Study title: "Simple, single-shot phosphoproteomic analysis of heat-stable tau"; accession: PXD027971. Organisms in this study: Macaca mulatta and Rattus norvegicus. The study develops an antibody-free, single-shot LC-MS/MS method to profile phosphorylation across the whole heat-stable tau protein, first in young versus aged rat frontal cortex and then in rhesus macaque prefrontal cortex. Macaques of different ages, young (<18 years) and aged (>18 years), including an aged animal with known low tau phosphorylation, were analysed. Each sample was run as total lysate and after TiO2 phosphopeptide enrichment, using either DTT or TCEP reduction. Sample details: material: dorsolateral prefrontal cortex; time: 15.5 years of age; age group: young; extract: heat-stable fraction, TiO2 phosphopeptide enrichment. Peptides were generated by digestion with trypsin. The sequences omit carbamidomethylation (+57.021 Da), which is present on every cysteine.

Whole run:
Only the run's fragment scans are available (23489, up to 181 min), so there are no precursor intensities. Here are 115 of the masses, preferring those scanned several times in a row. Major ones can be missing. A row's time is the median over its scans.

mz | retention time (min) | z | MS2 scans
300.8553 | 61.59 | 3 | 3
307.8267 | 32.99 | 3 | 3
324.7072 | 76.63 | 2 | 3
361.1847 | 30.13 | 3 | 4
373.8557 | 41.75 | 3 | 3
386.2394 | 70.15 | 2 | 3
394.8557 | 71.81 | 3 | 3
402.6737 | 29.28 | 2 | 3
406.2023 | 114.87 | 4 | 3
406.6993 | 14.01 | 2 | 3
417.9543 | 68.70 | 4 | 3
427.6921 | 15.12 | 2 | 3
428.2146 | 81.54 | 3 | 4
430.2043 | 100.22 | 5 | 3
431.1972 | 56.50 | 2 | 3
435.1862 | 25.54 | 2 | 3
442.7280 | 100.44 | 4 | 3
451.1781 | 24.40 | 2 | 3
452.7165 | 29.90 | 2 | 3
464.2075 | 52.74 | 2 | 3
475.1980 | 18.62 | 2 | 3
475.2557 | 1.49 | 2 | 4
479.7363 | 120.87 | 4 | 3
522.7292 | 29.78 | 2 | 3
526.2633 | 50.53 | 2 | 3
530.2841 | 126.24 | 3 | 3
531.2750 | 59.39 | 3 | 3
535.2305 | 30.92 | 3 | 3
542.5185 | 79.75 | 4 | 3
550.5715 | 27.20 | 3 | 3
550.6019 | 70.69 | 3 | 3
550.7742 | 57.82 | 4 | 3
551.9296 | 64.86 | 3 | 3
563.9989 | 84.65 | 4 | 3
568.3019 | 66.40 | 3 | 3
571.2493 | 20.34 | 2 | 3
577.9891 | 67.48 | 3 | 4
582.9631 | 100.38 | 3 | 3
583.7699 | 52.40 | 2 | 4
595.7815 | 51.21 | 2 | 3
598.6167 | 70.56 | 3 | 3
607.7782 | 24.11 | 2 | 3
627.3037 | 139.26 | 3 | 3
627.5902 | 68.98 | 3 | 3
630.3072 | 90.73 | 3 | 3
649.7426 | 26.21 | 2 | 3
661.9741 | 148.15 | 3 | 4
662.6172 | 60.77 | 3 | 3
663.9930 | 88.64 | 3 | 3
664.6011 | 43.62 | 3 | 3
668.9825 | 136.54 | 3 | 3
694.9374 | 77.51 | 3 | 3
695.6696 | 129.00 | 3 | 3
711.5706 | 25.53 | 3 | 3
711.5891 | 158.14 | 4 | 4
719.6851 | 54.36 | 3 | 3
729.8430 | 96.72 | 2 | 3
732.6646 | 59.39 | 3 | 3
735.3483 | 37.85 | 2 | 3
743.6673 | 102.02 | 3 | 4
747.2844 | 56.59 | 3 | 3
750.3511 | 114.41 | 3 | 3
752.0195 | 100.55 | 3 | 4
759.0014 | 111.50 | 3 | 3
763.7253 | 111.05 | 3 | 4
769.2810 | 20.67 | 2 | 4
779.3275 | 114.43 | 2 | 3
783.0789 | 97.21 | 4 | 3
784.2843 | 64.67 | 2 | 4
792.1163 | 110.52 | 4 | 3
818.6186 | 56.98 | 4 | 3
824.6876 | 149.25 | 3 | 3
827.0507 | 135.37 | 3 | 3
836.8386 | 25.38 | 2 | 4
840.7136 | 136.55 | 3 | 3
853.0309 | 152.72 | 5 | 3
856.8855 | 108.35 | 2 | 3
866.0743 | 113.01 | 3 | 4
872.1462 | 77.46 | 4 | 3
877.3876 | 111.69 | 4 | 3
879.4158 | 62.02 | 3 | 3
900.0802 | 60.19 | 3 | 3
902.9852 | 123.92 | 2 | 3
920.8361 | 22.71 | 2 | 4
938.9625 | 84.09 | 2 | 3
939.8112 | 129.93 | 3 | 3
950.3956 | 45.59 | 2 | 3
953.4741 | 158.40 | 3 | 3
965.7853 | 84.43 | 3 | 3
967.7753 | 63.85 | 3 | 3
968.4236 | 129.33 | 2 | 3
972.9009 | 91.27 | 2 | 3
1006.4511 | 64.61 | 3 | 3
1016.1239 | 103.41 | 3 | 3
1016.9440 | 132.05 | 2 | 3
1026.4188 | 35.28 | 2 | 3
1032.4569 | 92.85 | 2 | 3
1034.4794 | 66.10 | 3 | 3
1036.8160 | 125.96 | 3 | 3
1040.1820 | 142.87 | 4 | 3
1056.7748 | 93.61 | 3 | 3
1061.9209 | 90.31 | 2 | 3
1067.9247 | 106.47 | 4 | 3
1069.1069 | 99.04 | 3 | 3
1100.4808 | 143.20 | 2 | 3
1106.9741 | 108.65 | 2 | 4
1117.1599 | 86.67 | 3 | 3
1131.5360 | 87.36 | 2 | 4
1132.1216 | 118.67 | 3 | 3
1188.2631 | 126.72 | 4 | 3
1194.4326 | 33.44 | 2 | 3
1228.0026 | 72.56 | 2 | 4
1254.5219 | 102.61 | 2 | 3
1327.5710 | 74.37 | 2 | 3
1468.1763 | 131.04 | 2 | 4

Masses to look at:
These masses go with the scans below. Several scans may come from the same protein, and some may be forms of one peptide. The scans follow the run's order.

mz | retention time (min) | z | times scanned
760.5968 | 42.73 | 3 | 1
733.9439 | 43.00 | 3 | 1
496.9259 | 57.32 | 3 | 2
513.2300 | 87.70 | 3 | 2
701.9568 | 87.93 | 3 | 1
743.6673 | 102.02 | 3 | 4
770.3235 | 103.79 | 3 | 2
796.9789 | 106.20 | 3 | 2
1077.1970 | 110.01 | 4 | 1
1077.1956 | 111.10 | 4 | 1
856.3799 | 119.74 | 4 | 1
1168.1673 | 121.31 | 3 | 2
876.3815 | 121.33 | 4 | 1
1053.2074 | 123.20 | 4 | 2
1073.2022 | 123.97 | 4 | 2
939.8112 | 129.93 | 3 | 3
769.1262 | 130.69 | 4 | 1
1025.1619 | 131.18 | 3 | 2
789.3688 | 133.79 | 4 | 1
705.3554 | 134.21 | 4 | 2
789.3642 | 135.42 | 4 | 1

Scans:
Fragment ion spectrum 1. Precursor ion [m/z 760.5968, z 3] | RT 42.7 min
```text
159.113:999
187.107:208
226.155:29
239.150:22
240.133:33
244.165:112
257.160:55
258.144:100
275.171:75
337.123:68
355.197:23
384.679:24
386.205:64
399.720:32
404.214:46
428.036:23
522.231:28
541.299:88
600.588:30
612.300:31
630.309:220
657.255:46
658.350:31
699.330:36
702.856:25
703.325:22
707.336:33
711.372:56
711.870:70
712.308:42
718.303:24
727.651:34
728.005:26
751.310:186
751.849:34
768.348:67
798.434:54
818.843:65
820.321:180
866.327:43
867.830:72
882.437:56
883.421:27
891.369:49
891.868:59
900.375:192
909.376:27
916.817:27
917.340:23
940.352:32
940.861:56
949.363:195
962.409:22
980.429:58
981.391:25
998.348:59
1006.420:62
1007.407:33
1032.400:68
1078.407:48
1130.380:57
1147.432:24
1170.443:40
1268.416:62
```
Peptide: SVYSDRGGDS[Phospho]PDS[Phospho]S[Phospho]PEEQK
How sure: 0.65
Other candidates: SVYS[Phospho]DRGGDSPDS[Phospho]S[Phospho]PEEQK (prob. 0.15)
Too few site-determining ions to place the modification firmly.
Marked peaks, taking the likeliest candidate: a2 = 159.113; b2 = 187.107; y2-H2O = 257.160; y2-NH3 = 258.144; y2 = 275.171; y3-H2O = 386.205; y3 = 404.214; internal YSDR = 522.231; y5-H2O = 612.300; y5 = 630.309; y6-H3PO4 = 699.330; y7-H3PO4 = 866.327; y16-H3PO4++ = 916.817; y17-H3PO4++ = 998.348; b10-H3PO4 = 1006.420; y9-H3PO4 = 1078.407

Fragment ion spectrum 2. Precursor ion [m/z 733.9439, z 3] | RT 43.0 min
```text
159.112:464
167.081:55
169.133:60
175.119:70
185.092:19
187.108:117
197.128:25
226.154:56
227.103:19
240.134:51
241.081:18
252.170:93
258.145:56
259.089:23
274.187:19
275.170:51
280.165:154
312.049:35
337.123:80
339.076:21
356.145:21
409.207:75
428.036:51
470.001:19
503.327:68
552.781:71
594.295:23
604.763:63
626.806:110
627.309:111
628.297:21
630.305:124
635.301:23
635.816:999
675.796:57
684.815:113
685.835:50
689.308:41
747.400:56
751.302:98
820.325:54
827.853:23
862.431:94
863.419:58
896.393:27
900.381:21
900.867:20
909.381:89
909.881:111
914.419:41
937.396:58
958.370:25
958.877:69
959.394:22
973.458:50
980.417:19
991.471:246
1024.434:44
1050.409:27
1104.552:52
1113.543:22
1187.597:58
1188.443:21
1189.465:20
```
Peptide: SVYSDRGGDSPDS[Phospho]S[Phospho]PEEQK
How sure: 0.45
Other candidates: SVYSDRGGDS[Phospho]PDSS[Phospho]PEEQK (prob. 0.30); SVYSDRGGDS[Phospho]PDS[Phospho]SPEEQK (prob. 0.10)
Too few site-determining ions to place the modification firmly.
Marked peaks, taking the likeliest candidate: a2 = 159.112; b2 = 187.108; y2-NH3 = 258.145; y2 = 275.170; y5 = 630.305; b9 = 937.396; y17-H3PO4++ = 958.370; b10 = 1024.434

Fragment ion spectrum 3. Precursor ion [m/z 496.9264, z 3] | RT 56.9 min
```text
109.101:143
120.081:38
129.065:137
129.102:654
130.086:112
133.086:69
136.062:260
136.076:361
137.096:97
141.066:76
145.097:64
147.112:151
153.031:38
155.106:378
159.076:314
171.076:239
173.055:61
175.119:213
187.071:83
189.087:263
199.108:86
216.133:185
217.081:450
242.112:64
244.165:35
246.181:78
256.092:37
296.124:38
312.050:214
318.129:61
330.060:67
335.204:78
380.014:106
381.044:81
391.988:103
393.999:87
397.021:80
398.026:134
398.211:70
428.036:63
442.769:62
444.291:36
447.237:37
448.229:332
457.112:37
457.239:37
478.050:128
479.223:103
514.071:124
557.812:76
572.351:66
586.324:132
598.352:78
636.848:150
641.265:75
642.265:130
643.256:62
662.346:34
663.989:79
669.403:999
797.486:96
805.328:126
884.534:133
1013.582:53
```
Peptide: TDTGTESKPQGVIR
How sure: 0.99
Marked peaks: y1 = 175.119; a2 = 189.087; b2 = 217.081; b3 = 318.129; y6++ = 335.204; y8++ = 442.769; y4 = 444.291; y10++ = 557.812; y5 = 572.351; y11++ = 586.324; y12++ = 636.848; y6 = 669.403; y8 = 884.534

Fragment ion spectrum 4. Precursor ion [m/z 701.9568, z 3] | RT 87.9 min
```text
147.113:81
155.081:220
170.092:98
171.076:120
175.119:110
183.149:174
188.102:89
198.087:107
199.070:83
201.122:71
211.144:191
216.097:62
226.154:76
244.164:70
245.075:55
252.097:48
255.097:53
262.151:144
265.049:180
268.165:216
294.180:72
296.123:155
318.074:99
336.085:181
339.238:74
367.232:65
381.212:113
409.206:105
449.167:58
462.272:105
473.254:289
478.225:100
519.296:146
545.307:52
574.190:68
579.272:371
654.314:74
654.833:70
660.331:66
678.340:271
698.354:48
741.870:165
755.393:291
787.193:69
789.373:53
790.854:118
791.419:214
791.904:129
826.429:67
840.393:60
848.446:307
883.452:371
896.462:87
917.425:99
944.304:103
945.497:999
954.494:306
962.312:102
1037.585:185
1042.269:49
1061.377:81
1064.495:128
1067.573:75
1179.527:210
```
Peptide: CTGS[Phospho]GEDESGVPGLVTSESR
How sure: 0.50
Other candidates: CT[Phospho]GSGEDESGVPGLVTSESR (prob. 0.45)
Too few site-determining ions to place the modification firmly.
Marked peaks, taking the likeliest candidate: y1 = 175.119; y2 = 262.151; internal PGL = 268.165; internal VPGL = 367.232; y9++ = 473.254; y4 = 478.225; b6-H3PO4 = 574.190; y5 = 579.272; y6-H2O = 660.331; y6 = 678.340; b7 = 787.193; y7 = 791.419; y8 = 848.446; y9 = 945.497; b10-H3PO4 = 962.312; b11-H3PO4 = 1061.377

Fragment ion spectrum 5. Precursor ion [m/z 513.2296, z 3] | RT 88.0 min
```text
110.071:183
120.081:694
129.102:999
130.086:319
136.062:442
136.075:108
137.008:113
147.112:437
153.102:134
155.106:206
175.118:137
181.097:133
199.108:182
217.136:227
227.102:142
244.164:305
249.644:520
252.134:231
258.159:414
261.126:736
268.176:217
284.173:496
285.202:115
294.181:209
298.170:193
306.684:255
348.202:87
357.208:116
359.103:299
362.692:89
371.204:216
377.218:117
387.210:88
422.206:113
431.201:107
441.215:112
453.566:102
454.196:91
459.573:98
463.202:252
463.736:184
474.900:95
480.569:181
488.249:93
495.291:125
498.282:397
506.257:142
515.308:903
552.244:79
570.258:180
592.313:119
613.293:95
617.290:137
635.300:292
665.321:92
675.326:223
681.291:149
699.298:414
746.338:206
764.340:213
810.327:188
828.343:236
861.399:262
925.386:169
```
Peptide: KRFT[Phospho]PEEEM[Oxidation]FK
How sure: 0.99
Marked peaks: F immonium = 120.081; y1-H2O = 129.102; y1-NH3 = 130.086; y1 = 147.112; b4-H3PO4++ = 258.159; b2-NH3 = 268.176; b2 = 285.202; y2 = 294.181; b5-H3PO4++ = 306.684; b6-H3PO4++ = 371.204; y3-CH4SO = 377.218; y7-CH4SO++ = 431.201; y3 = 441.215; y7-H2O++ = 454.196; y7++ = 463.202; p-H3PO4+++ = 480.569; y4-CH4SO = 506.257; b4-H3PO4 = 515.308; y4-H2O = 552.244; y4 = 570.258; y5-CH4SO = 635.300; y5-H2O = 681.291; y5 = 699.298; y6-CH4SO = 764.340; y6-H2O = 810.327; y6 = 828.343; y7-CH4SO = 861.399; y7 = 925.386

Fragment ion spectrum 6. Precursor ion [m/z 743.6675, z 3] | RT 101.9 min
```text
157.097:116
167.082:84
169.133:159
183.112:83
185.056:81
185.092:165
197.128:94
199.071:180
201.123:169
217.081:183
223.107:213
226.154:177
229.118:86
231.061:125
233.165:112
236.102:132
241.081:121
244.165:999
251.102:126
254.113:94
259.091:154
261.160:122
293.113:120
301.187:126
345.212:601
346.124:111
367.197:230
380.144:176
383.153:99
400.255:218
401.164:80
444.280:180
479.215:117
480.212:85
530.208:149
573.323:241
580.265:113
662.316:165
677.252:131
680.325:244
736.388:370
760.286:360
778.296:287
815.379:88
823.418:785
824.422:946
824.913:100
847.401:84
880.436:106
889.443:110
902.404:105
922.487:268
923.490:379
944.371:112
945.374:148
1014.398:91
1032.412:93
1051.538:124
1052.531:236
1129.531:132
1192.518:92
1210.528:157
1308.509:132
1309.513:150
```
Peptide: SPLS[Phospho]PDTPSSEEVSYEVTPK
How sure: 0.75
Other candidates: S[Phospho]PLSPDTPSSEEVSYEVTPK (prob. 0.20)
Too few site-determining ions to place the modification firmly.
Marked peaks, taking the likeliest candidate: a2 = 157.097; b2-H2O = 167.082; internal VT-H2O = 183.112; b2 = 185.092; internal DT-H2O = 199.071; internal VT = 201.123; internal DT = 217.081; internal SY-CO = 223.107; y2-H2O = 226.154; internal EV = 229.118; internal EE-H2O = 241.081; y2 = 244.165; internal SY = 251.102; internal EE = 259.091; internal YE = 293.113; y3 = 345.212; internal SEE = 346.124; b4-H3PO4 = 367.197; internal SYE = 380.144; internal DTPS = 401.164; y4 = 444.280; internal EVSY = 479.215; internal PSSEE = 530.208; y5 = 573.323; b6 = 677.252; b7-H3PO4 = 680.325; y6 = 736.388; b7-H2O = 760.286; b7 = 778.296; y7 = 823.418; y8 = 922.487; b9-H2O = 944.371; y9 = 1051.538

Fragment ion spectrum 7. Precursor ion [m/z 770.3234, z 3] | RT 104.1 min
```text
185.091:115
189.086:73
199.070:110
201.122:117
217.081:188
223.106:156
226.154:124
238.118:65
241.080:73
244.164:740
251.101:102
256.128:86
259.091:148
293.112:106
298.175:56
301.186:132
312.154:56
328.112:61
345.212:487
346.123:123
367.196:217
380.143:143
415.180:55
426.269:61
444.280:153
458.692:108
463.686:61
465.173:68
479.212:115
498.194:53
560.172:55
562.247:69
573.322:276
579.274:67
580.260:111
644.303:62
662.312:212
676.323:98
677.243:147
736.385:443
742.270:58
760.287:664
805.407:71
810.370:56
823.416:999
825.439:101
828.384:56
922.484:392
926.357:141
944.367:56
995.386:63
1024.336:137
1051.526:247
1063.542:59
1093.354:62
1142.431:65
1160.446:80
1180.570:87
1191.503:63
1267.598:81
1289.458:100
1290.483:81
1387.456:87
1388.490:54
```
Peptide: SPLS[Phospho]PDT[Phospho]PSSEEVSYEVTPK
How sure: 0.95
Marked peaks: b2 = 185.091; internal SE-CO = 189.086; internal SE-H2O = 199.070; internal VT = 201.122; internal SE = 217.081; internal SY-CO = 223.106; y2-H2O = 226.154; internal EE-H2O = 241.080; y2 = 244.164; internal SY = 251.101; internal EE = 259.091; internal YE = 293.112; b3 = 298.175; internal SEE-H2O = 328.112; y3 = 345.212; internal SEE = 346.123; b4-H3PO4 = 367.196; internal SYE = 380.143; y4-H2O = 426.269; y4 = 444.280; b4 = 465.173; internal EVSY = 479.212; y5 = 573.322; b6-H3PO4 = 579.274; y6 = 736.385; b7-H3PO4 = 760.287; y7-H2O = 805.407; y7 = 823.416; y8 = 922.484; b9-H3PO4 = 944.367; b9-H2O = 1024.336; y9 = 1051.526; b11-H3PO4 = 1160.446; y10 = 1180.570; y11 = 1267.598; b12 = 1387.456

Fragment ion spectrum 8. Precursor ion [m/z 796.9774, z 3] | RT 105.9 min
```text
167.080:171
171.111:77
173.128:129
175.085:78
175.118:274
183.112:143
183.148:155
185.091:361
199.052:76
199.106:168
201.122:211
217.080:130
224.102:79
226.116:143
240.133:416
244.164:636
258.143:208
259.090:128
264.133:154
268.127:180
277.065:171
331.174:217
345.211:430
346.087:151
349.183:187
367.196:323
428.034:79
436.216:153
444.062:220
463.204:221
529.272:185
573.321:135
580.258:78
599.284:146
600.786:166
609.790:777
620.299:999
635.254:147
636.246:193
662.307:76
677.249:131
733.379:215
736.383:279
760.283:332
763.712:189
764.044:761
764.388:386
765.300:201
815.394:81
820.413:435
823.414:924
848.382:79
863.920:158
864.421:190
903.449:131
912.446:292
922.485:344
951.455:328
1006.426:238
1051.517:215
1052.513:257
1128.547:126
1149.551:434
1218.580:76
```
Peptide: SPLS[Phospho]PDT[Phospho]PS[Phospho]SEEVSYEVTPK
How sure: 0.40
Other candidates: SPLS[Phospho]PDT[Phospho]PSS[Phospho]EEVSYEVTPK (prob. 0.30); S[Phospho]PLSPDT[Phospho]PS[Phospho]SEEVSYEVTPK (prob. 0.10); S[Phospho]PLSPDT[Phospho]PSS[Phospho]EEVSYEVTPK (prob. 0.10)
Too few site-determining ions to place the modification firmly.
Marked peaks, taking the likeliest candidate: b2-H2O = 167.080; b2 = 185.091; y2 = 244.164; y3 = 345.211; b4-H3PO4 = 367.196; y5 = 573.321; b6 = 677.249; y6 = 736.383; b7-H3PO4 = 760.283; y7 = 823.414; y8 = 922.485; y9 = 1051.517; y9 M+1 = 1052.513

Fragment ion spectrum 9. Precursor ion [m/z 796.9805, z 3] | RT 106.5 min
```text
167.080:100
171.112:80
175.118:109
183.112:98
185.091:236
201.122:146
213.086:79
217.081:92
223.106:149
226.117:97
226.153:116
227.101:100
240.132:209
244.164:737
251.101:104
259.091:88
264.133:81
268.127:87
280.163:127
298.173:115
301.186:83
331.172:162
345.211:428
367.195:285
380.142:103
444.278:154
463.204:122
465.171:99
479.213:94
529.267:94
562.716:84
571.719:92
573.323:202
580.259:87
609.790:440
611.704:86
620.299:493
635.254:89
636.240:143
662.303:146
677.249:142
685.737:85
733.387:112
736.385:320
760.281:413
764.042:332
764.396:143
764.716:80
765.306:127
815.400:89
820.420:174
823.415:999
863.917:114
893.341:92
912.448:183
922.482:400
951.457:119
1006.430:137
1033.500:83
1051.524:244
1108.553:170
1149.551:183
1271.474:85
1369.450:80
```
Relative to scan 7, this peptide measures about 79.97 Da heavier. Recurring here: scan 7's y2, y3, y4, y5, y6, y7, y8 and y9.
Peptide: SPLS[Phospho]PDT[Phospho]PS[Phospho]SEEVSYEVTPK
How sure: 0.55
Other candidates: SPLS[Phospho]PDT[Phospho]PSS[Phospho]EEVSYEVTPK (prob. 0.25); S[Phospho]PLSPDT[Phospho]PS[Phospho]SEEVSYEVTPK (prob. 0.10)
Too few site-determining ions to place the modification firmly.
Marked peaks, taking the likeliest candidate: b2-H2O = 167.080; internal VT-H2O = 183.112; b2 = 185.091; internal VT = 201.122; internal PD = 213.086; internal SE = 217.081; internal SY-CO = 223.106; y2-H2O = 226.153; y2 = 244.164; internal SY = 251.101; internal EE = 259.091; b3-H2O = 280.163; b3 = 298.173; y3 = 345.211; b4-H3PO4 = 367.195; internal SYE = 380.142; y4 = 444.278; b4 = 465.171; internal EVSY = 479.213; y5 = 573.323; b6 = 677.249; y6 = 736.385; b7-H3PO4 = 760.281; y7 = 823.415; y8 = 922.482; y9 = 1051.524; b12-H3PO4 = 1369.450

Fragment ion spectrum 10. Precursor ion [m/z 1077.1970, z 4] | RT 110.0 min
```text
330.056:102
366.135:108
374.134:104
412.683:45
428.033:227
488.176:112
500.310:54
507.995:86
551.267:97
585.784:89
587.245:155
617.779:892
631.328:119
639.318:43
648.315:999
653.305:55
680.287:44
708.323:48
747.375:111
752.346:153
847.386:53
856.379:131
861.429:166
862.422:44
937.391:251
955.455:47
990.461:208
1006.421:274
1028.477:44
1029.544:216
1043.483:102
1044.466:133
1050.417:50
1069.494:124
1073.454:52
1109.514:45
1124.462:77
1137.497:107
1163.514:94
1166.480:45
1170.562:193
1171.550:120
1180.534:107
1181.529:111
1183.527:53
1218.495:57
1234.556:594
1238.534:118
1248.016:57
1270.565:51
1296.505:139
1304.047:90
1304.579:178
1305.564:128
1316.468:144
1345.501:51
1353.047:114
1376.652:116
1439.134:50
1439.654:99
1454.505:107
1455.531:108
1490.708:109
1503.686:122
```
Peptide: SVYSDRGGDS[Phospho]PDSS[Phospho]PEEQKS[Phospho]VIEIPTAPM[Oxidation]ENVPSTESK
How sure: 0.55
Other candidates: SVYSDRGGDS[Phospho]PDS[Phospho]S[Phospho]PEEQKSVIEIPTAPM[Oxidation]ENVPSTESK (prob. 0.25); SVYSDRGGDS[Phospho]PDS[Phospho]SPEEQKS[Phospho]VIEIPTAPM[Oxidation]ENVPSTESK (prob. 0.05)
Too few site-determining ions to place the modification firmly.
Marked peaks, taking the likeliest candidate: internal PM[Oxidation]E = 374.134; internal PM[Oxidation]EN = 488.176; y5 = 551.267; y11-CH4SO++ = 585.784; internal PM[Oxidation]ENV = 587.245; y11++ = 617.779; y6 = 648.315; y12++ = 653.305; b6 = 708.323; y7 = 747.375; y14++ = 752.346; y8 = 861.429; b9 = 937.391; y9 = 990.461; b10-H3PO4 = 1006.421; y10 = 1137.497; y11-CH4SO = 1170.562; b12-H3PO4 = 1218.495; y11 = 1234.556; b23-H3PO4++ = 1296.505; y12 = 1305.564; b12 = 1316.468; b23++ = 1345.501; b24-H3PO4++ = 1353.047; y14 = 1503.686

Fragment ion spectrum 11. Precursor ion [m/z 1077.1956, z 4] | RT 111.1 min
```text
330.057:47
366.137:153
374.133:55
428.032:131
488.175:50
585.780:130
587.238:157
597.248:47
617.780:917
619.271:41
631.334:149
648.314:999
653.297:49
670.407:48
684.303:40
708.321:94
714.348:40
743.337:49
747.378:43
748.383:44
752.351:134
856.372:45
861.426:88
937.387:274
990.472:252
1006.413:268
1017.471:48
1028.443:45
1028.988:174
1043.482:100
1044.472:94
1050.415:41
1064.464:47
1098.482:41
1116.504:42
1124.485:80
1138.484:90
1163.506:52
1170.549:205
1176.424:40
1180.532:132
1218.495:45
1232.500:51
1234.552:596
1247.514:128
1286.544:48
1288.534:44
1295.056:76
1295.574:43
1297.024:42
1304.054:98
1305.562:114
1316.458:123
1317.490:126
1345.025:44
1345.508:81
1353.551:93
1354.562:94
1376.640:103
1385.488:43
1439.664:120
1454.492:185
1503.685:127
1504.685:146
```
Peptide: SVYSDRGGDS[Phospho]PDS[Phospho]S[Phospho]PEEQKSVIEIPTAPM[Oxidation]ENVPSTESK
How sure: 0.45
Other candidates: SVYSDRGGDS[Phospho]PDSS[Phospho]PEEQKS[Phospho]VIEIPTAPM[Oxidation]ENVPSTESK (prob. 0.25); SVYSDRGGDS[Phospho]PDS[Phospho]S[Phospho]PEEQKSVIEIPTAP[Oxidation]MENVPSTESK (prob. 0.10); SVYSDRGGDS[Phospho]PDS[Phospho]SPEEQKS[Phospho]VIEIPTAPM[Oxidation]ENVPSTESK (prob. 0.10)
Too few site-determining ions to place the modification firmly.
Marked peaks, taking the likeliest candidate: internal PM[Oxidation]E = 374.133; internal PM[Oxidation]EN = 488.175; y11-CH4SO++ = 585.780; y11++ = 617.780; y6 = 648.314; y12++ = 653.297; b6 = 708.321; y14-H2O++ = 743.337; y7 = 747.378; y14++ = 752.351; y8 = 861.426; b9 = 937.387; y9 = 990.472; b10-H3PO4 = 1006.413; y11-CH4SO = 1170.549; b12-H3PO4 = 1218.495; y11 = 1234.552; y12 = 1305.562; b12 = 1316.458; b23++ = 1345.508; b13-H3PO4 = 1385.488; y14 = 1503.685; y14 M+1 = 1504.685

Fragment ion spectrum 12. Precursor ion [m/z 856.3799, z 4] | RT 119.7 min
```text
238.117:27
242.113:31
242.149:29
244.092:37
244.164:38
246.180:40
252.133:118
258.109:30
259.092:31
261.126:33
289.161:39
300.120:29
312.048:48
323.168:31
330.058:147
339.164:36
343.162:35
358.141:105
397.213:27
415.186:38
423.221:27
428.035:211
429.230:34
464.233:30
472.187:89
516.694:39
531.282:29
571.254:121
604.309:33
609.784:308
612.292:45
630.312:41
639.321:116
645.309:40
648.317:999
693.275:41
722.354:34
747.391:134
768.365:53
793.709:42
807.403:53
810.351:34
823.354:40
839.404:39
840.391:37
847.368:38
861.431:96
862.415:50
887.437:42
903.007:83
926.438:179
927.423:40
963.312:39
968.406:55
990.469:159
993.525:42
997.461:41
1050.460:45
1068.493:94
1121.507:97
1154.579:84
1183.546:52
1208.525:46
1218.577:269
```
Peptide: GGDSPDSS[Phospho]PEEQKSVIEIPTAPMENVPSTESK
How sure: 0.35
Other candidates: GGDS[Phospho]PDSSPEEQKSVIEIPTAPMENVPSTESK (prob. 0.30); GGDSPDSSPEEQKS[Phospho]VIEIPTAPMENVPSTESK (prob. 0.10); GGDSPDS[Phospho]SPEEQKSVIEIPTAPMENVPSTESK (prob. 0.10)
Too few site-determining ions to place the modification firmly.
Marked peaks, taking the likeliest candidate: internal EN = 244.092; internal EQ = 258.109; internal EE = 259.092; internal DSP = 300.120; internal ENV = 343.162; internal PME = 358.141; internal SVIE = 429.230; y4 = 464.233; internal PMEN = 472.187; internal PMENV = 571.254; y11++ = 609.784; internal PEEQK = 612.292; y6-H2O = 630.312; y12++ = 645.309; y6 = 648.317; y7 = 747.391; b16++ = 847.368; y8 = 861.431; b18++ = 968.406; y9 = 990.469; y10 = 1121.507; b23-NH3++ = 1208.525; y11 = 1218.577

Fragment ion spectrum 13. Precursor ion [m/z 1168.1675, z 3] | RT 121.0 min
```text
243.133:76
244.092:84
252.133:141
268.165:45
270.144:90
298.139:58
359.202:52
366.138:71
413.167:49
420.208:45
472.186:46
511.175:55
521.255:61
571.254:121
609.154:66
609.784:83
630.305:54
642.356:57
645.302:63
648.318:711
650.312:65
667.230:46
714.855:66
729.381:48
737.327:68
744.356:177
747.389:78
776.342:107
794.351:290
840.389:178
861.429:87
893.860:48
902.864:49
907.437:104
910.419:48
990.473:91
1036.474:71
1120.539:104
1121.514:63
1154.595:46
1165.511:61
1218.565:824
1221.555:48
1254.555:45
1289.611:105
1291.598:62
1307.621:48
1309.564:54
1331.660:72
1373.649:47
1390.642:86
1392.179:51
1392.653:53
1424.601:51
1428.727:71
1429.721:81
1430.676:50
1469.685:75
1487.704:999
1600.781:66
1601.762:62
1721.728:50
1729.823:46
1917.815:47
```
Peptide: GGDS[Phospho]PDSS[Phospho]PEEQKSVIEIPTAPMENVPSTESK
How sure: 0.55
Other candidates: GGDS[Phospho]PDSSPEEQKS[Phospho]VIEIPTAPMENVPSTESK (prob. 0.15); GGDS[Phospho]PDS[Phospho]SPEEQKSVIEIPTAPMENVPSTESK (prob. 0.10)
Too few site-determining ions to place the modification firmly.
Marked peaks, taking the likeliest candidate: internal IE = 243.133; internal EN = 244.092; internal PTA-H2O = 252.133; internal PTA = 270.144; internal PMEN = 472.186; b6-H3PO4 = 511.175; internal PMENV = 571.254; b6 = 609.154; y11++ = 609.784; y6-H2O = 630.305; y12++ = 645.302; y6 = 648.318; y7-H2O = 729.381; y14++ = 744.356; y7 = 747.389; y8 = 861.429; b17-H3PO4++ = 902.864; y9 = 990.473; y10 = 1121.514; y11 = 1218.565; y12 = 1289.611; y13 = 1390.642; y14-H2O = 1469.685; y14 = 1487.704; y15 = 1600.781; y16 = 1729.823; b18-H3PO4 = 1917.815

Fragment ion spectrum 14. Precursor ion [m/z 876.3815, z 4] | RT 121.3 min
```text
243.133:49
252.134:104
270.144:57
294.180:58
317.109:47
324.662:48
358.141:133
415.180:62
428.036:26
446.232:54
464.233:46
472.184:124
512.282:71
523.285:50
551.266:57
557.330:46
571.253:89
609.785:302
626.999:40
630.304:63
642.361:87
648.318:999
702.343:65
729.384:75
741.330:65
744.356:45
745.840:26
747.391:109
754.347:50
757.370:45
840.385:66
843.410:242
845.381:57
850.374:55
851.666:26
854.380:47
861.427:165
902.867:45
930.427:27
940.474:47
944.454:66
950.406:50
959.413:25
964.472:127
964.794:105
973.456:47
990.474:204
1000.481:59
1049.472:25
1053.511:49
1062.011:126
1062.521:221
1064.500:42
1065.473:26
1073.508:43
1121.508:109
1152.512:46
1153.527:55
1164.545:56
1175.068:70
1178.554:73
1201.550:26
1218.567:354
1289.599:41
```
Peptide: GGDSPDSS[Phospho]PEEQKS[Phospho]VIEIPTAPMENVPSTESK
How sure: 0.35
Other candidates: GGDSPDS[Phospho]S[Phospho]PEEQKSVIEIPTAPMENVPSTESK (prob. 0.25); GGDS[Phospho]PDSS[Phospho]PEEQKSVIEIPTAPMENVPSTESK (prob. 0.10); GGDSPDS[Phospho]SPEEQKS[Phospho]VIEIPTAPMENVPSTESK (prob. 0.10)
Too few site-determining ions to place the modification firmly.
Marked peaks, taking the likeliest candidate: internal IE = 243.133; internal PTA-H2O = 252.134; internal PTA = 270.144; b4 = 317.109; y6++ = 324.662; internal PME = 358.141; internal PSTE = 415.180; y4 = 464.233; internal PMEN = 472.184; y5 = 551.266; internal PMENV = 571.253; y11++ = 609.785; y6-H2O = 630.304; y6 = 648.318; y7-H2O = 729.384; y14++ = 744.356; y7 = 747.391; y8-H2O = 843.410; y8 = 861.427; b17-H3PO4++ = 902.867; b18-H3PO4++ = 959.413; y9-NH3 = 973.456; y9 = 990.474; y10 = 1121.508; y11-NH3 = 1201.550; y11 = 1218.567; y12 = 1289.599

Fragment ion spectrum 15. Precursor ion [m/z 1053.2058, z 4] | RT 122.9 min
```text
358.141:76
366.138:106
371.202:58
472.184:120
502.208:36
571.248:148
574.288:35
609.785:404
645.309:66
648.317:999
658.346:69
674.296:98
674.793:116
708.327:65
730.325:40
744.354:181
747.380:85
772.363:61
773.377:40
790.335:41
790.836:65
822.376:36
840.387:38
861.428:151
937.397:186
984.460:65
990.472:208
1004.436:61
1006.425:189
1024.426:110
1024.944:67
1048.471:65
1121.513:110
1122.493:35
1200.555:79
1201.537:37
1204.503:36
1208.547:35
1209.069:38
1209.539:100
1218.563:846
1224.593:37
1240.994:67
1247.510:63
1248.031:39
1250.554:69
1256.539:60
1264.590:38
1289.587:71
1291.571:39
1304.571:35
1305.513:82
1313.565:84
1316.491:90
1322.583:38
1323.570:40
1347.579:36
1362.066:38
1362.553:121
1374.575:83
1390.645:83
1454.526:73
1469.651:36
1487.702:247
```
Peptide: SVYSDRGGDSPDSS[Phospho]PEEQKS[Phospho]VIEIPTAPMENVPSTESK
How sure: 0.30
Other candidates: SVYSDRGGDSPDS[Phospho]S[Phospho]PEEQKSVIEIPTAPMENVPSTESK (prob. 0.25); SVYSDRGGDS[Phospho]PDSS[Phospho]PEEQKSVIEIPTAPMENVPSTESK (prob. 0.20); SVYSDRGGDSPDS[Phospho]SPEEQKS[Phospho]VIEIPTAPMENVPSTESK (prob. 0.05)
Too few site-determining ions to place the modification firmly.
Marked peaks, taking the likeliest candidate: internal PME = 358.141; internal PMEN = 472.184; y11++ = 609.785; y12++ = 645.309; y6 = 648.317; b6 = 708.327; y14++ = 744.354; y7 = 747.380; b8 = 822.376; y8 = 861.428; b9 = 937.397; y9 = 990.472; b10-H2O = 1006.425; b10 = 1024.426; y10 = 1121.513; y11-H2O = 1200.555; y11-NH3 = 1201.537; y11 = 1218.563; b22++ = 1240.994; b23-H3PO4++ = 1256.539; y12 = 1289.587; b23++ = 1305.513; b24++ = 1362.066; y13 = 1390.645; y14 = 1487.702

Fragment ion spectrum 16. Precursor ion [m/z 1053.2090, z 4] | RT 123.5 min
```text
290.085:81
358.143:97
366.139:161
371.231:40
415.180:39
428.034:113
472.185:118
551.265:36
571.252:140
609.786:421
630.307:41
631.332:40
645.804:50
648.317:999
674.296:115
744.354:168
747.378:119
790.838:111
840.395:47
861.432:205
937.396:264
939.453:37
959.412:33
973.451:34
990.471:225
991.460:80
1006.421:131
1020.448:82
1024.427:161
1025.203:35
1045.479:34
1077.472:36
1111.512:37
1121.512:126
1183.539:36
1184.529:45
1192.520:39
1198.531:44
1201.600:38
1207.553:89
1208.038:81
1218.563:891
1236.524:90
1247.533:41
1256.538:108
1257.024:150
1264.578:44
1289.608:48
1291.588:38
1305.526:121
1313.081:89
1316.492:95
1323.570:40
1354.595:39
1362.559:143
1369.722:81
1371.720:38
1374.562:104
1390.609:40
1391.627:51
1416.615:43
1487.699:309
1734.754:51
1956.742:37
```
Peptide: SVYSDRGGDSPDSS[Phospho]PEEQKS[Phospho]VIEIPTAPMENVPSTESK
How sure: 0.45
Other candidates: SVYSDRGGDSPDS[Phospho]S[Phospho]PEEQKSVIEIPTAPMENVPSTESK (prob. 0.30); SVYSDRGGDSPDS[Phospho]SPEEQKS[Phospho]VIEIPTAPMENVPSTESK (prob. 0.10)
Too few site-determining ions to place the modification firmly.
Marked peaks, taking the likeliest candidate: internal PME = 358.143; internal PSTE = 415.180; internal PMEN = 472.185; y5 = 551.265; internal PMENV = 571.252; y11++ = 609.786; y6-H2O = 630.307; y6 = 648.317; y14++ = 744.354; y7 = 747.378; y8 = 861.432; b9 = 937.396; y9-NH3 = 973.451; y9 = 990.471; b10-H2O = 1006.421; b10 = 1024.427; y10 = 1121.512; y11 = 1218.563; b12 = 1236.524; b23-H3PO4++ = 1256.538; y12 = 1289.608; b23++ = 1305.526; b24-H3PO4++ = 1313.081; y14 = 1487.699

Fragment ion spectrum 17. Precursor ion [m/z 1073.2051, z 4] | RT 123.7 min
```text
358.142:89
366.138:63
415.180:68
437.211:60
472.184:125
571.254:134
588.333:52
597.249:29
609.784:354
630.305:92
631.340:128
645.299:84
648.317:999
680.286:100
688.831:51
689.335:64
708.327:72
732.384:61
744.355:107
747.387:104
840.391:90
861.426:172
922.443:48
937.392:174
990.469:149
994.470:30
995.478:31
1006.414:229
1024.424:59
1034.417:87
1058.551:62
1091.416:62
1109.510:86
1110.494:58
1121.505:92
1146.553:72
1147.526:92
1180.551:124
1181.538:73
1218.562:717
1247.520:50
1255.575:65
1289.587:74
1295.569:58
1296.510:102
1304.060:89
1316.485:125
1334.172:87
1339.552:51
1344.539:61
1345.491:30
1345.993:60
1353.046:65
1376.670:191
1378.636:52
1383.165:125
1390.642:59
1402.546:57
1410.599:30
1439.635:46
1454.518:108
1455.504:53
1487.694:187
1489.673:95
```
Peptide: SVYSDRGGDSPDS[Phospho]S[Phospho]PEEQKS[Phospho]VIEIPTAPMENVPSTESK
How sure: 0.35
Other candidates: SVYSDRGGDS[Phospho]PDSS[Phospho]PEEQKS[Phospho]VIEIPTAPMENVPSTESK (prob. 0.30); SVYSDRGGDS[Phospho]PDS[Phospho]S[Phospho]PEEQKSVIEIPTAPMENVPSTESK (prob. 0.15); SVYSDRGGDS[Phospho]PDS[Phospho]SPEEQKS[Phospho]VIEIPTAPMENVPSTESK (prob. 0.05)
Too few site-determining ions to place the modification firmly.
Marked peaks, taking the likeliest candidate: internal PME = 358.142; internal PSTE = 415.180; internal PMEN = 472.184; internal PMENV = 571.254; y11++ = 609.784; y6-H2O = 630.305; y12++ = 645.299; y6 = 648.317; b6 = 708.327; y14++ = 744.355; y7 = 747.387; y8 = 861.426; b9 = 937.392; y9 = 990.469; b10-H2O = 1006.414; b10 = 1024.424; b19++ = 1091.416; y10 = 1121.505; y11 = 1218.562; y12 = 1289.587; b23-H3PO4++ = 1296.510; b23++ = 1345.491; b23++ M+1 = 1345.993; b24-H3PO4++ = 1353.046; y13 = 1390.642; y14 = 1487.694

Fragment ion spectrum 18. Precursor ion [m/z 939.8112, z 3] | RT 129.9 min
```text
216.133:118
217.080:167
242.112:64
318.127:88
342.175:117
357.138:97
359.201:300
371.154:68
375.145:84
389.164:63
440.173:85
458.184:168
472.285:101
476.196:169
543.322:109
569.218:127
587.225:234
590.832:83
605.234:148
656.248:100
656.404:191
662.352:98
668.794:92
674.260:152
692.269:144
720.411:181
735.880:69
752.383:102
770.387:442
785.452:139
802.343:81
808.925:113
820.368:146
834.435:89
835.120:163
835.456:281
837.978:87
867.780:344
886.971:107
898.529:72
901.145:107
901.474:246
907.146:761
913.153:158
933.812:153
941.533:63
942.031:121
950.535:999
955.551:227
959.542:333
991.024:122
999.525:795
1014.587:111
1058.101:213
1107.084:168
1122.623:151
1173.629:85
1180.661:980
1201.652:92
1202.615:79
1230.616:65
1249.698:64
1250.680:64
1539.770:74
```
Compared with scan 3, the neutral mass is about 1328.65 Da heavier. The peaks in common include that scan's b2 and b3. Shifted by that mass, divided by the ion's charge: that scan's y6++ to 999.525 (y18++ here), y8++ to 1107.084 (y20++ here).
Peptide: TDTGTESKPQGVIRS[Phospho]PQGLELALPSR
How sure: 0.99
Marked peaks: internal SK = 216.133; b2 = 217.080; b3 = 318.127; y3-NH3 = 342.175; b4-H2O = 357.138; y3 = 359.201; b4 = 375.145; internal TGTE = 389.164; b5-H2O = 458.184; y4 = 472.285; b5 = 476.196; y5 = 543.322; b6-H2O = 587.225; y11++ = 590.832; b6 = 605.234; y6 = 656.404; b7-H2O = 674.260; b7 = 692.269; b14++ = 735.880; y13++ = 752.383; b15-H3PO4++ = 770.387; y7 = 785.452; y14++ = 808.925; b8 = 820.368; y16-H3PO4++ = 837.978; y24+++ = 867.780; y16++ = 886.971; y8 = 898.529; p-H3PO4+++ = 907.146; y18-H3PO4++ = 950.535; y9 = 955.551; y18++ = 999.525; y19-H3PO4++ = 1014.587; y20-H3PO4++ = 1058.101; y20++ = 1107.084; y21-H3PO4++ = 1122.623; y11 = 1180.661; y23-H3PO4++ = 1201.652; b15-H3PO4 = 1539.770

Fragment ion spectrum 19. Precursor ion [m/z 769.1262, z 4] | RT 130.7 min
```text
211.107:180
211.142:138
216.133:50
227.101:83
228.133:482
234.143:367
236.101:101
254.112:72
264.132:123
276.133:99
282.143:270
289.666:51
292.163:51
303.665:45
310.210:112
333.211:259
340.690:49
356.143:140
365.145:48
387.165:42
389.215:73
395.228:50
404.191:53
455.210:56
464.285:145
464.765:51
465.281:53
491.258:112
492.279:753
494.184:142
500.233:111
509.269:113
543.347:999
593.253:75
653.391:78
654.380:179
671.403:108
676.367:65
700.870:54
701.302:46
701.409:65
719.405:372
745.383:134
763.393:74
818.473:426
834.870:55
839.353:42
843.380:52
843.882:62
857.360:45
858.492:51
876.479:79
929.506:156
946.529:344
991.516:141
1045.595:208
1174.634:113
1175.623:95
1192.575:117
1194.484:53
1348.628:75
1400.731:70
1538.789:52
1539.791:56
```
Peptide: VQPPSPLPSSIDSNSS[Phospho]PEEVQFQPIVSK
How sure: 0.35
Other candidates: VQPPSPLPSS[Phospho]IDSNSSPEEVQFQPIVSK (prob. 0.15); VQPPSPLPSSIDS[Phospho]NSSPEEVQFQPIVSK (prob. 0.15); VQPPSPLPS[Phospho]SIDSNSSPEEVQFQPIVSK (prob. 0.10)
Too few site-determining ions to place the modification firmly.
Marked peaks, taking the likeliest candidate: b2-NH3 = 211.107; internal PL = 211.142; y2-H2O = 216.133; internal PE = 227.101; b2 = 228.133; y2 = 234.143; internal PPS-H2O = 264.132; internal QF = 276.133; internal PPS = 282.143; internal PIV = 310.210; y3 = 333.211; internal PEE = 356.143; internal PSPL = 395.228; internal QFQ = 404.191; internal PEEV = 455.210; y8-H2O++ = 464.765; b5-H2O = 491.258; internal PPSPL = 492.279; internal PSSID = 500.233; b5 = 509.269; y5 = 543.347; y6-H2O = 653.391; y6-NH3 = 654.380; y6 = 671.403; y12++ = 700.870; b7 = 719.405; y7 = 818.473; y8-NH3 = 929.506; y8 = 946.529; y9 = 1045.595; y10 = 1174.634; y12 = 1400.731

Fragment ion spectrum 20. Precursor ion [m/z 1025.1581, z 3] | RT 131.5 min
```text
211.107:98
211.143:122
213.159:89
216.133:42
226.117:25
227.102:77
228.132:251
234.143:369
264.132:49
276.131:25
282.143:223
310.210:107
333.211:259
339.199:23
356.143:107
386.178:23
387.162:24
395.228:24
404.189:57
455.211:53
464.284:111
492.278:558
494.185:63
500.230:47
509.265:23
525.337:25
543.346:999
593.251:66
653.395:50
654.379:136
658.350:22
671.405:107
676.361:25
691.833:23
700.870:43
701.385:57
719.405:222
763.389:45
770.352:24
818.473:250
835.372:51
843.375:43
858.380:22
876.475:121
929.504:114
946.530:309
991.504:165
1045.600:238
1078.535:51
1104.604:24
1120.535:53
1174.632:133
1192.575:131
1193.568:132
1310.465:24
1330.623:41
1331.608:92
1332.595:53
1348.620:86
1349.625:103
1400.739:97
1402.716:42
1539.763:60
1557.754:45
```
Peptide: VQPPSPLPSSIDSNSS[Phospho]PEEVQFQPIVSK
How sure: 0.55
Other candidates: VQPPSPLPSSIDSNS[Phospho]SPEEVQFQPIVSK (prob. 0.15); VQPPSPLPSSIDS[Phospho]NSSPEEVQFQPIVSK (prob. 0.10); VQPPSPLPSS[Phospho]IDSNSSPEEVQFQPIVSK (prob. 0.05)
Too few site-determining ions to place the modification firmly.
Marked peaks, taking the likeliest candidate: b2-NH3 = 211.107; internal PL = 211.143; internal IV = 213.159; y2-H2O = 216.133; internal QP = 226.117; internal PE = 227.102; b2 = 228.132; y2 = 234.143; internal PPS-H2O = 264.132; internal QF = 276.131; internal PPS = 282.143; internal PIV = 310.210; y3 = 333.211; internal QPI = 339.199; internal PEE = 356.143; internal PSPL = 395.228; internal QFQ = 404.189; internal PEEV = 455.211; internal PPSPL = 492.278; internal PSSID = 500.230; b5 = 509.265; y5-H2O = 525.337; y5 = 543.346; y6-H2O = 653.395; y6-NH3 = 654.379; y6 = 671.405; y12++ = 700.870; b7 = 719.405; y7 = 818.473; y8-NH3 = 929.504; y8 = 946.530; y9 = 1045.600; y10 = 1174.632; y12 = 1400.739

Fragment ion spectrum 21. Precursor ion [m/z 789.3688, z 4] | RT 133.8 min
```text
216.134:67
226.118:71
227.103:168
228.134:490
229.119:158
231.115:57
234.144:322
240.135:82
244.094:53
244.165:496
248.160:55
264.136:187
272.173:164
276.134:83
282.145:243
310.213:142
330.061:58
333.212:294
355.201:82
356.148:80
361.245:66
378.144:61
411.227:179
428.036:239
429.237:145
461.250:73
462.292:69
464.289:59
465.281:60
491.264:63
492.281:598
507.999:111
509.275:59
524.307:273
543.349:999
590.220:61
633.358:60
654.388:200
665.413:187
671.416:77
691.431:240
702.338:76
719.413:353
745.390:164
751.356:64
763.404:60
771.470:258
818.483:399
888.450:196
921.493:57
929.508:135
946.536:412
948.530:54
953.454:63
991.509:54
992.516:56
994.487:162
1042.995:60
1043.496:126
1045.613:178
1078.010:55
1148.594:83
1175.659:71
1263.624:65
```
Peptide: VQPPSPLPSSIDSNS[Phospho]S[Phospho]PEEVQFQPIVSK picked at isotope +1
How sure: 0.15
Other candidates: VQPPSPLPS[Phospho]S[Phospho]IDSNSSPEEVQFQPIVSK picked at isotope +1 (prob. 0.15); VQPPSPLPSS[Phospho]IDSNSS[Phospho]PEEVQFQPIVSK picked at isotope +1 (prob. 0.15); VQPPSPLPSSIDS[Phospho]NSS[Phospho]PEEVQFQPIVSK picked at isotope +1 (prob. 0.10)
Too few site-determining ions to place the modification firmly.
Marked peaks, taking the likeliest candidate: y2-H2O = 216.134; b2 = 228.134; y2 = 234.144; internal PPS-H2O = 264.136; internal PPS = 282.145; internal PIV = 310.213; y3 = 333.212; internal PEE = 356.148; b5-H2O = 491.264; internal PPSPL = 492.281; b5 = 509.275; y5 = 543.349; y6-NH3 = 654.388; y6 = 671.416; b7 = 719.413; y7 = 818.483; y8-NH3 = 929.508; y8 = 946.536; y9 = 1045.613

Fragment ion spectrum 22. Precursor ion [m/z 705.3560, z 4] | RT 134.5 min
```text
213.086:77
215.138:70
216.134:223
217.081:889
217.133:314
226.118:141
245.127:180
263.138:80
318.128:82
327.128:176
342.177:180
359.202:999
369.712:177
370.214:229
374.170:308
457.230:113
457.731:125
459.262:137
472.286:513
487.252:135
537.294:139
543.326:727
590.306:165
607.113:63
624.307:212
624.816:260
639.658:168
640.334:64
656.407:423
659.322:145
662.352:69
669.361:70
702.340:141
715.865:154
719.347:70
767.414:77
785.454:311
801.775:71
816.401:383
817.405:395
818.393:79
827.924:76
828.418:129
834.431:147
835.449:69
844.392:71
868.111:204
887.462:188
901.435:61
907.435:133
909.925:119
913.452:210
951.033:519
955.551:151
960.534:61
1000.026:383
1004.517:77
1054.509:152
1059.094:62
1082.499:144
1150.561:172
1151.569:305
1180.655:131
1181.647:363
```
Peptide: TDTGTESKPQGVIRS[Phospho]PQGLELALPSR picked at isotope +1
How sure: 0.35
Other candidates: TDTGTES[Phospho]KPQGVIRSPQGLELALPSR picked at isotope +1 (prob. 0.20); TDTGT[Phospho]ESKPQGVIRSPQGLELALPSR picked at isotope +1 (prob. 0.15); TDTGT[Phospho]ESKPQGVIRSPQ[Deamidated]GLELALPSR (prob. 0.10)
Marked peaks, taking the likeliest candidate: b2 = 217.081; b3 = 318.128; y3-NH3 = 342.177; y3 = 359.202; y4 = 472.286; y5 = 543.326; y6 = 656.407; y7 = 785.454; y9 = 955.551; y11 = 1180.655

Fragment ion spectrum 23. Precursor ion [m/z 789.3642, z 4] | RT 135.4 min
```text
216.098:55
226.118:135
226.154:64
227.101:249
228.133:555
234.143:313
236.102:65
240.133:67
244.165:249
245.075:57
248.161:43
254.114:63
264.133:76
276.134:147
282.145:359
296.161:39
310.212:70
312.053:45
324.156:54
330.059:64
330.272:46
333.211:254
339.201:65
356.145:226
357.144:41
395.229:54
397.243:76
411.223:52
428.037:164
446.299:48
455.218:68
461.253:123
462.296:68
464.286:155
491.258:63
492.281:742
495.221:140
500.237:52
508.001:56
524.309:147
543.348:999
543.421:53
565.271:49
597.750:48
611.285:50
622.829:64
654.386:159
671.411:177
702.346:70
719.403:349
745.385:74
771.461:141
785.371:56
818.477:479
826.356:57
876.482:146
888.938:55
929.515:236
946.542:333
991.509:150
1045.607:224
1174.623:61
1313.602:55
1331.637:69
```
Peptide: VQPPSPLPSSIDSNS[Phospho]S[Phospho]PEEVQFQPIVSK picked at isotope +1
How sure: 0.15
Other candidates: VQPPSPLPSSIDS[Phospho]NSS[Phospho]PEEVQFQPIVSK picked at isotope +1 (prob. 0.15); VQPPSPLPSS[Phospho]IDSNSS[Phospho]PEEVQFQPIVSK picked at isotope +1 (prob. 0.10); VQPPSPLPS[Phospho]SIDSNSS[Phospho]PEEVQFQPIVSK picked at isotope +1 (prob. 0.10)
Too few site-determining ions to place the modification firmly.
Marked peaks, taking the likeliest candidate: internal QP = 226.118; internal PE = 227.101; b2 = 228.133; y2 = 234.143; internal PPS-H2O = 264.133; internal QF = 276.134; internal PPS = 282.145; internal PIV = 310.212; y3 = 333.211; internal QPI = 339.201; internal PEE = 356.145; internal PSPL = 395.229; internal PIVS = 397.243; y4 = 446.299; b5-H2O = 491.258; internal PPSPL = 492.281; internal PSSID = 500.237; y5 = 543.348; y6-NH3 = 654.386; y6 = 671.411; b7 = 719.403; y7 = 818.477; y8-NH3 = 929.515; y8 = 946.542; y9 = 1045.607

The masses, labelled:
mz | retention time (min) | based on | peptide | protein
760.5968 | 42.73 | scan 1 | SVYSDRGGDS[Phospho]PDS[Phospho]S[Phospho]PEEQK (site uncertain) | Ankyrin-2 (G7MRU2)
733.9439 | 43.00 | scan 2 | SVYSDRGGDSPDS[Phospho]S[Phospho]PEEQK (site uncertain) | Ankyrin-2 (G7MRU2)
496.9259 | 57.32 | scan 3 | TDTGTESKPQGVIR | Ankyrin-2 (G7MRU2)
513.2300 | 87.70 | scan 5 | KRFT[Phospho]PEEEM[Oxidation]FK | Ankyrin-2 (G7MRU2)
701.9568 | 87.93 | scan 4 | CTGS[Phospho]GEDESGVPGLVTSESR (site uncertain) | Ankyrin-2 (G7MRU2)
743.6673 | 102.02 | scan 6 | SPLS[Phospho]PDTPSSEEVSYEVTPK (site uncertain) | Ankyrin-2 (G7MRU2)
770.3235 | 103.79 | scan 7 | SPLS[Phospho]PDT[Phospho]PSSEEVSYEVTPK | Ankyrin-2 (G7MRU2)
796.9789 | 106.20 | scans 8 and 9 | SPLS[Phospho]PDT[Phospho]PS[Phospho]SEEVSYEVTPK (site uncertain) | Ankyrin-2 (G7MRU2)
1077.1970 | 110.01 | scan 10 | SVYSDRGGDS[Phospho]PDSS[Phospho]PEEQKS[Phospho]VIEIPTAPM[Oxidation]ENVPSTESK (site uncertain) | Ankyrin-2 (G7MRU2)
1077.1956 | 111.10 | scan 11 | SVYSDRGGDS[Phospho]PDS[Phospho]S[Phospho]PEEQKSVIEIPTAPM[Oxidation]ENVPSTESK (site uncertain) | Ankyrin-2 (G7MRU2)
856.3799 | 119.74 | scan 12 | GGDSPDSS[Phospho]PEEQKSVIEIPTAPMENVPSTESK (site uncertain) | Ankyrin-2 (G7MRU2)
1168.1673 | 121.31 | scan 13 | GGDS[Phospho]PDSS[Phospho]PEEQKSVIEIPTAPMENVPSTESK (site uncertain) | Ankyrin-2 (G7MRU2)
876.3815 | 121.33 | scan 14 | GGDSPDSS[Phospho]PEEQKS[Phospho]VIEIPTAPMENVPSTESK (site uncertain) | Ankyrin-2 (G7MRU2)
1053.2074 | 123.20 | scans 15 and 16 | SVYSDRGGDSPDSS[Phospho]PEEQKS[Phospho]VIEIPTAPMENVPSTESK (site uncertain) | Ankyrin-2 (G7MRU2)
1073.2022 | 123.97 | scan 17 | SVYSDRGGDSPDS[Phospho]S[Phospho]PEEQKS[Phospho]VIEIPTAPMENVPSTESK (site uncertain) | Ankyrin-2 (G7MRU2)
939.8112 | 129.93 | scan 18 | TDTGTESKPQGVIRS[Phospho]PQGLELALPSR | Ankyrin-2 (G7MRU2)
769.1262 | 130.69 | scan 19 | VQPPSPLPSSIDSNSS[Phospho]PEEVQFQPIVSK (only a guess) | Ankyrin-2 (G7MRU2), if the peptide is right
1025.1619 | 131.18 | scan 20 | VQPPSPLPSSIDSNSS[Phospho]PEEVQFQPIVSK (site uncertain) | Ankyrin-2 (G7MRU2)
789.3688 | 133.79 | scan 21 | VQPPSPLPSSIDSNS[Phospho]S[Phospho]PEEVQFQPIVSK picked at isotope +1 (only a guess) | Ankyrin-2 (G7MRU2), if the peptide is right
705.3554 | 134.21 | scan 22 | TDTGTESKPQGVIRS[Phospho]PQGLELALPSR picked at isotope +1 (modification uncertain) | Ankyrin-2 (G7MRU2)
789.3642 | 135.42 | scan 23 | VQPPSPLPSSIDSNS[Phospho]S[Phospho]PEEVQFQPIVSK picked at isotope +1 (only a guess) | Ankyrin-2 (G7MRU2), if the peptide is right

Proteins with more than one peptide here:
- Scans 1, 2, 3, 4, 5, 6, 7, 8, 9, 10, 11, 12, 13, 14, 16, 17, 18, 20 and 22: 9 peptides of Ankyrin-2 (EGK_16033, G7MRU2). These scans cover residues 2372-2397, 2515-2534, 2561-2571, 2620-2639, 2670-2697 and 3245-3282 of its 3938 residues. Scans 15, 19, 21 and 23 may belong here too.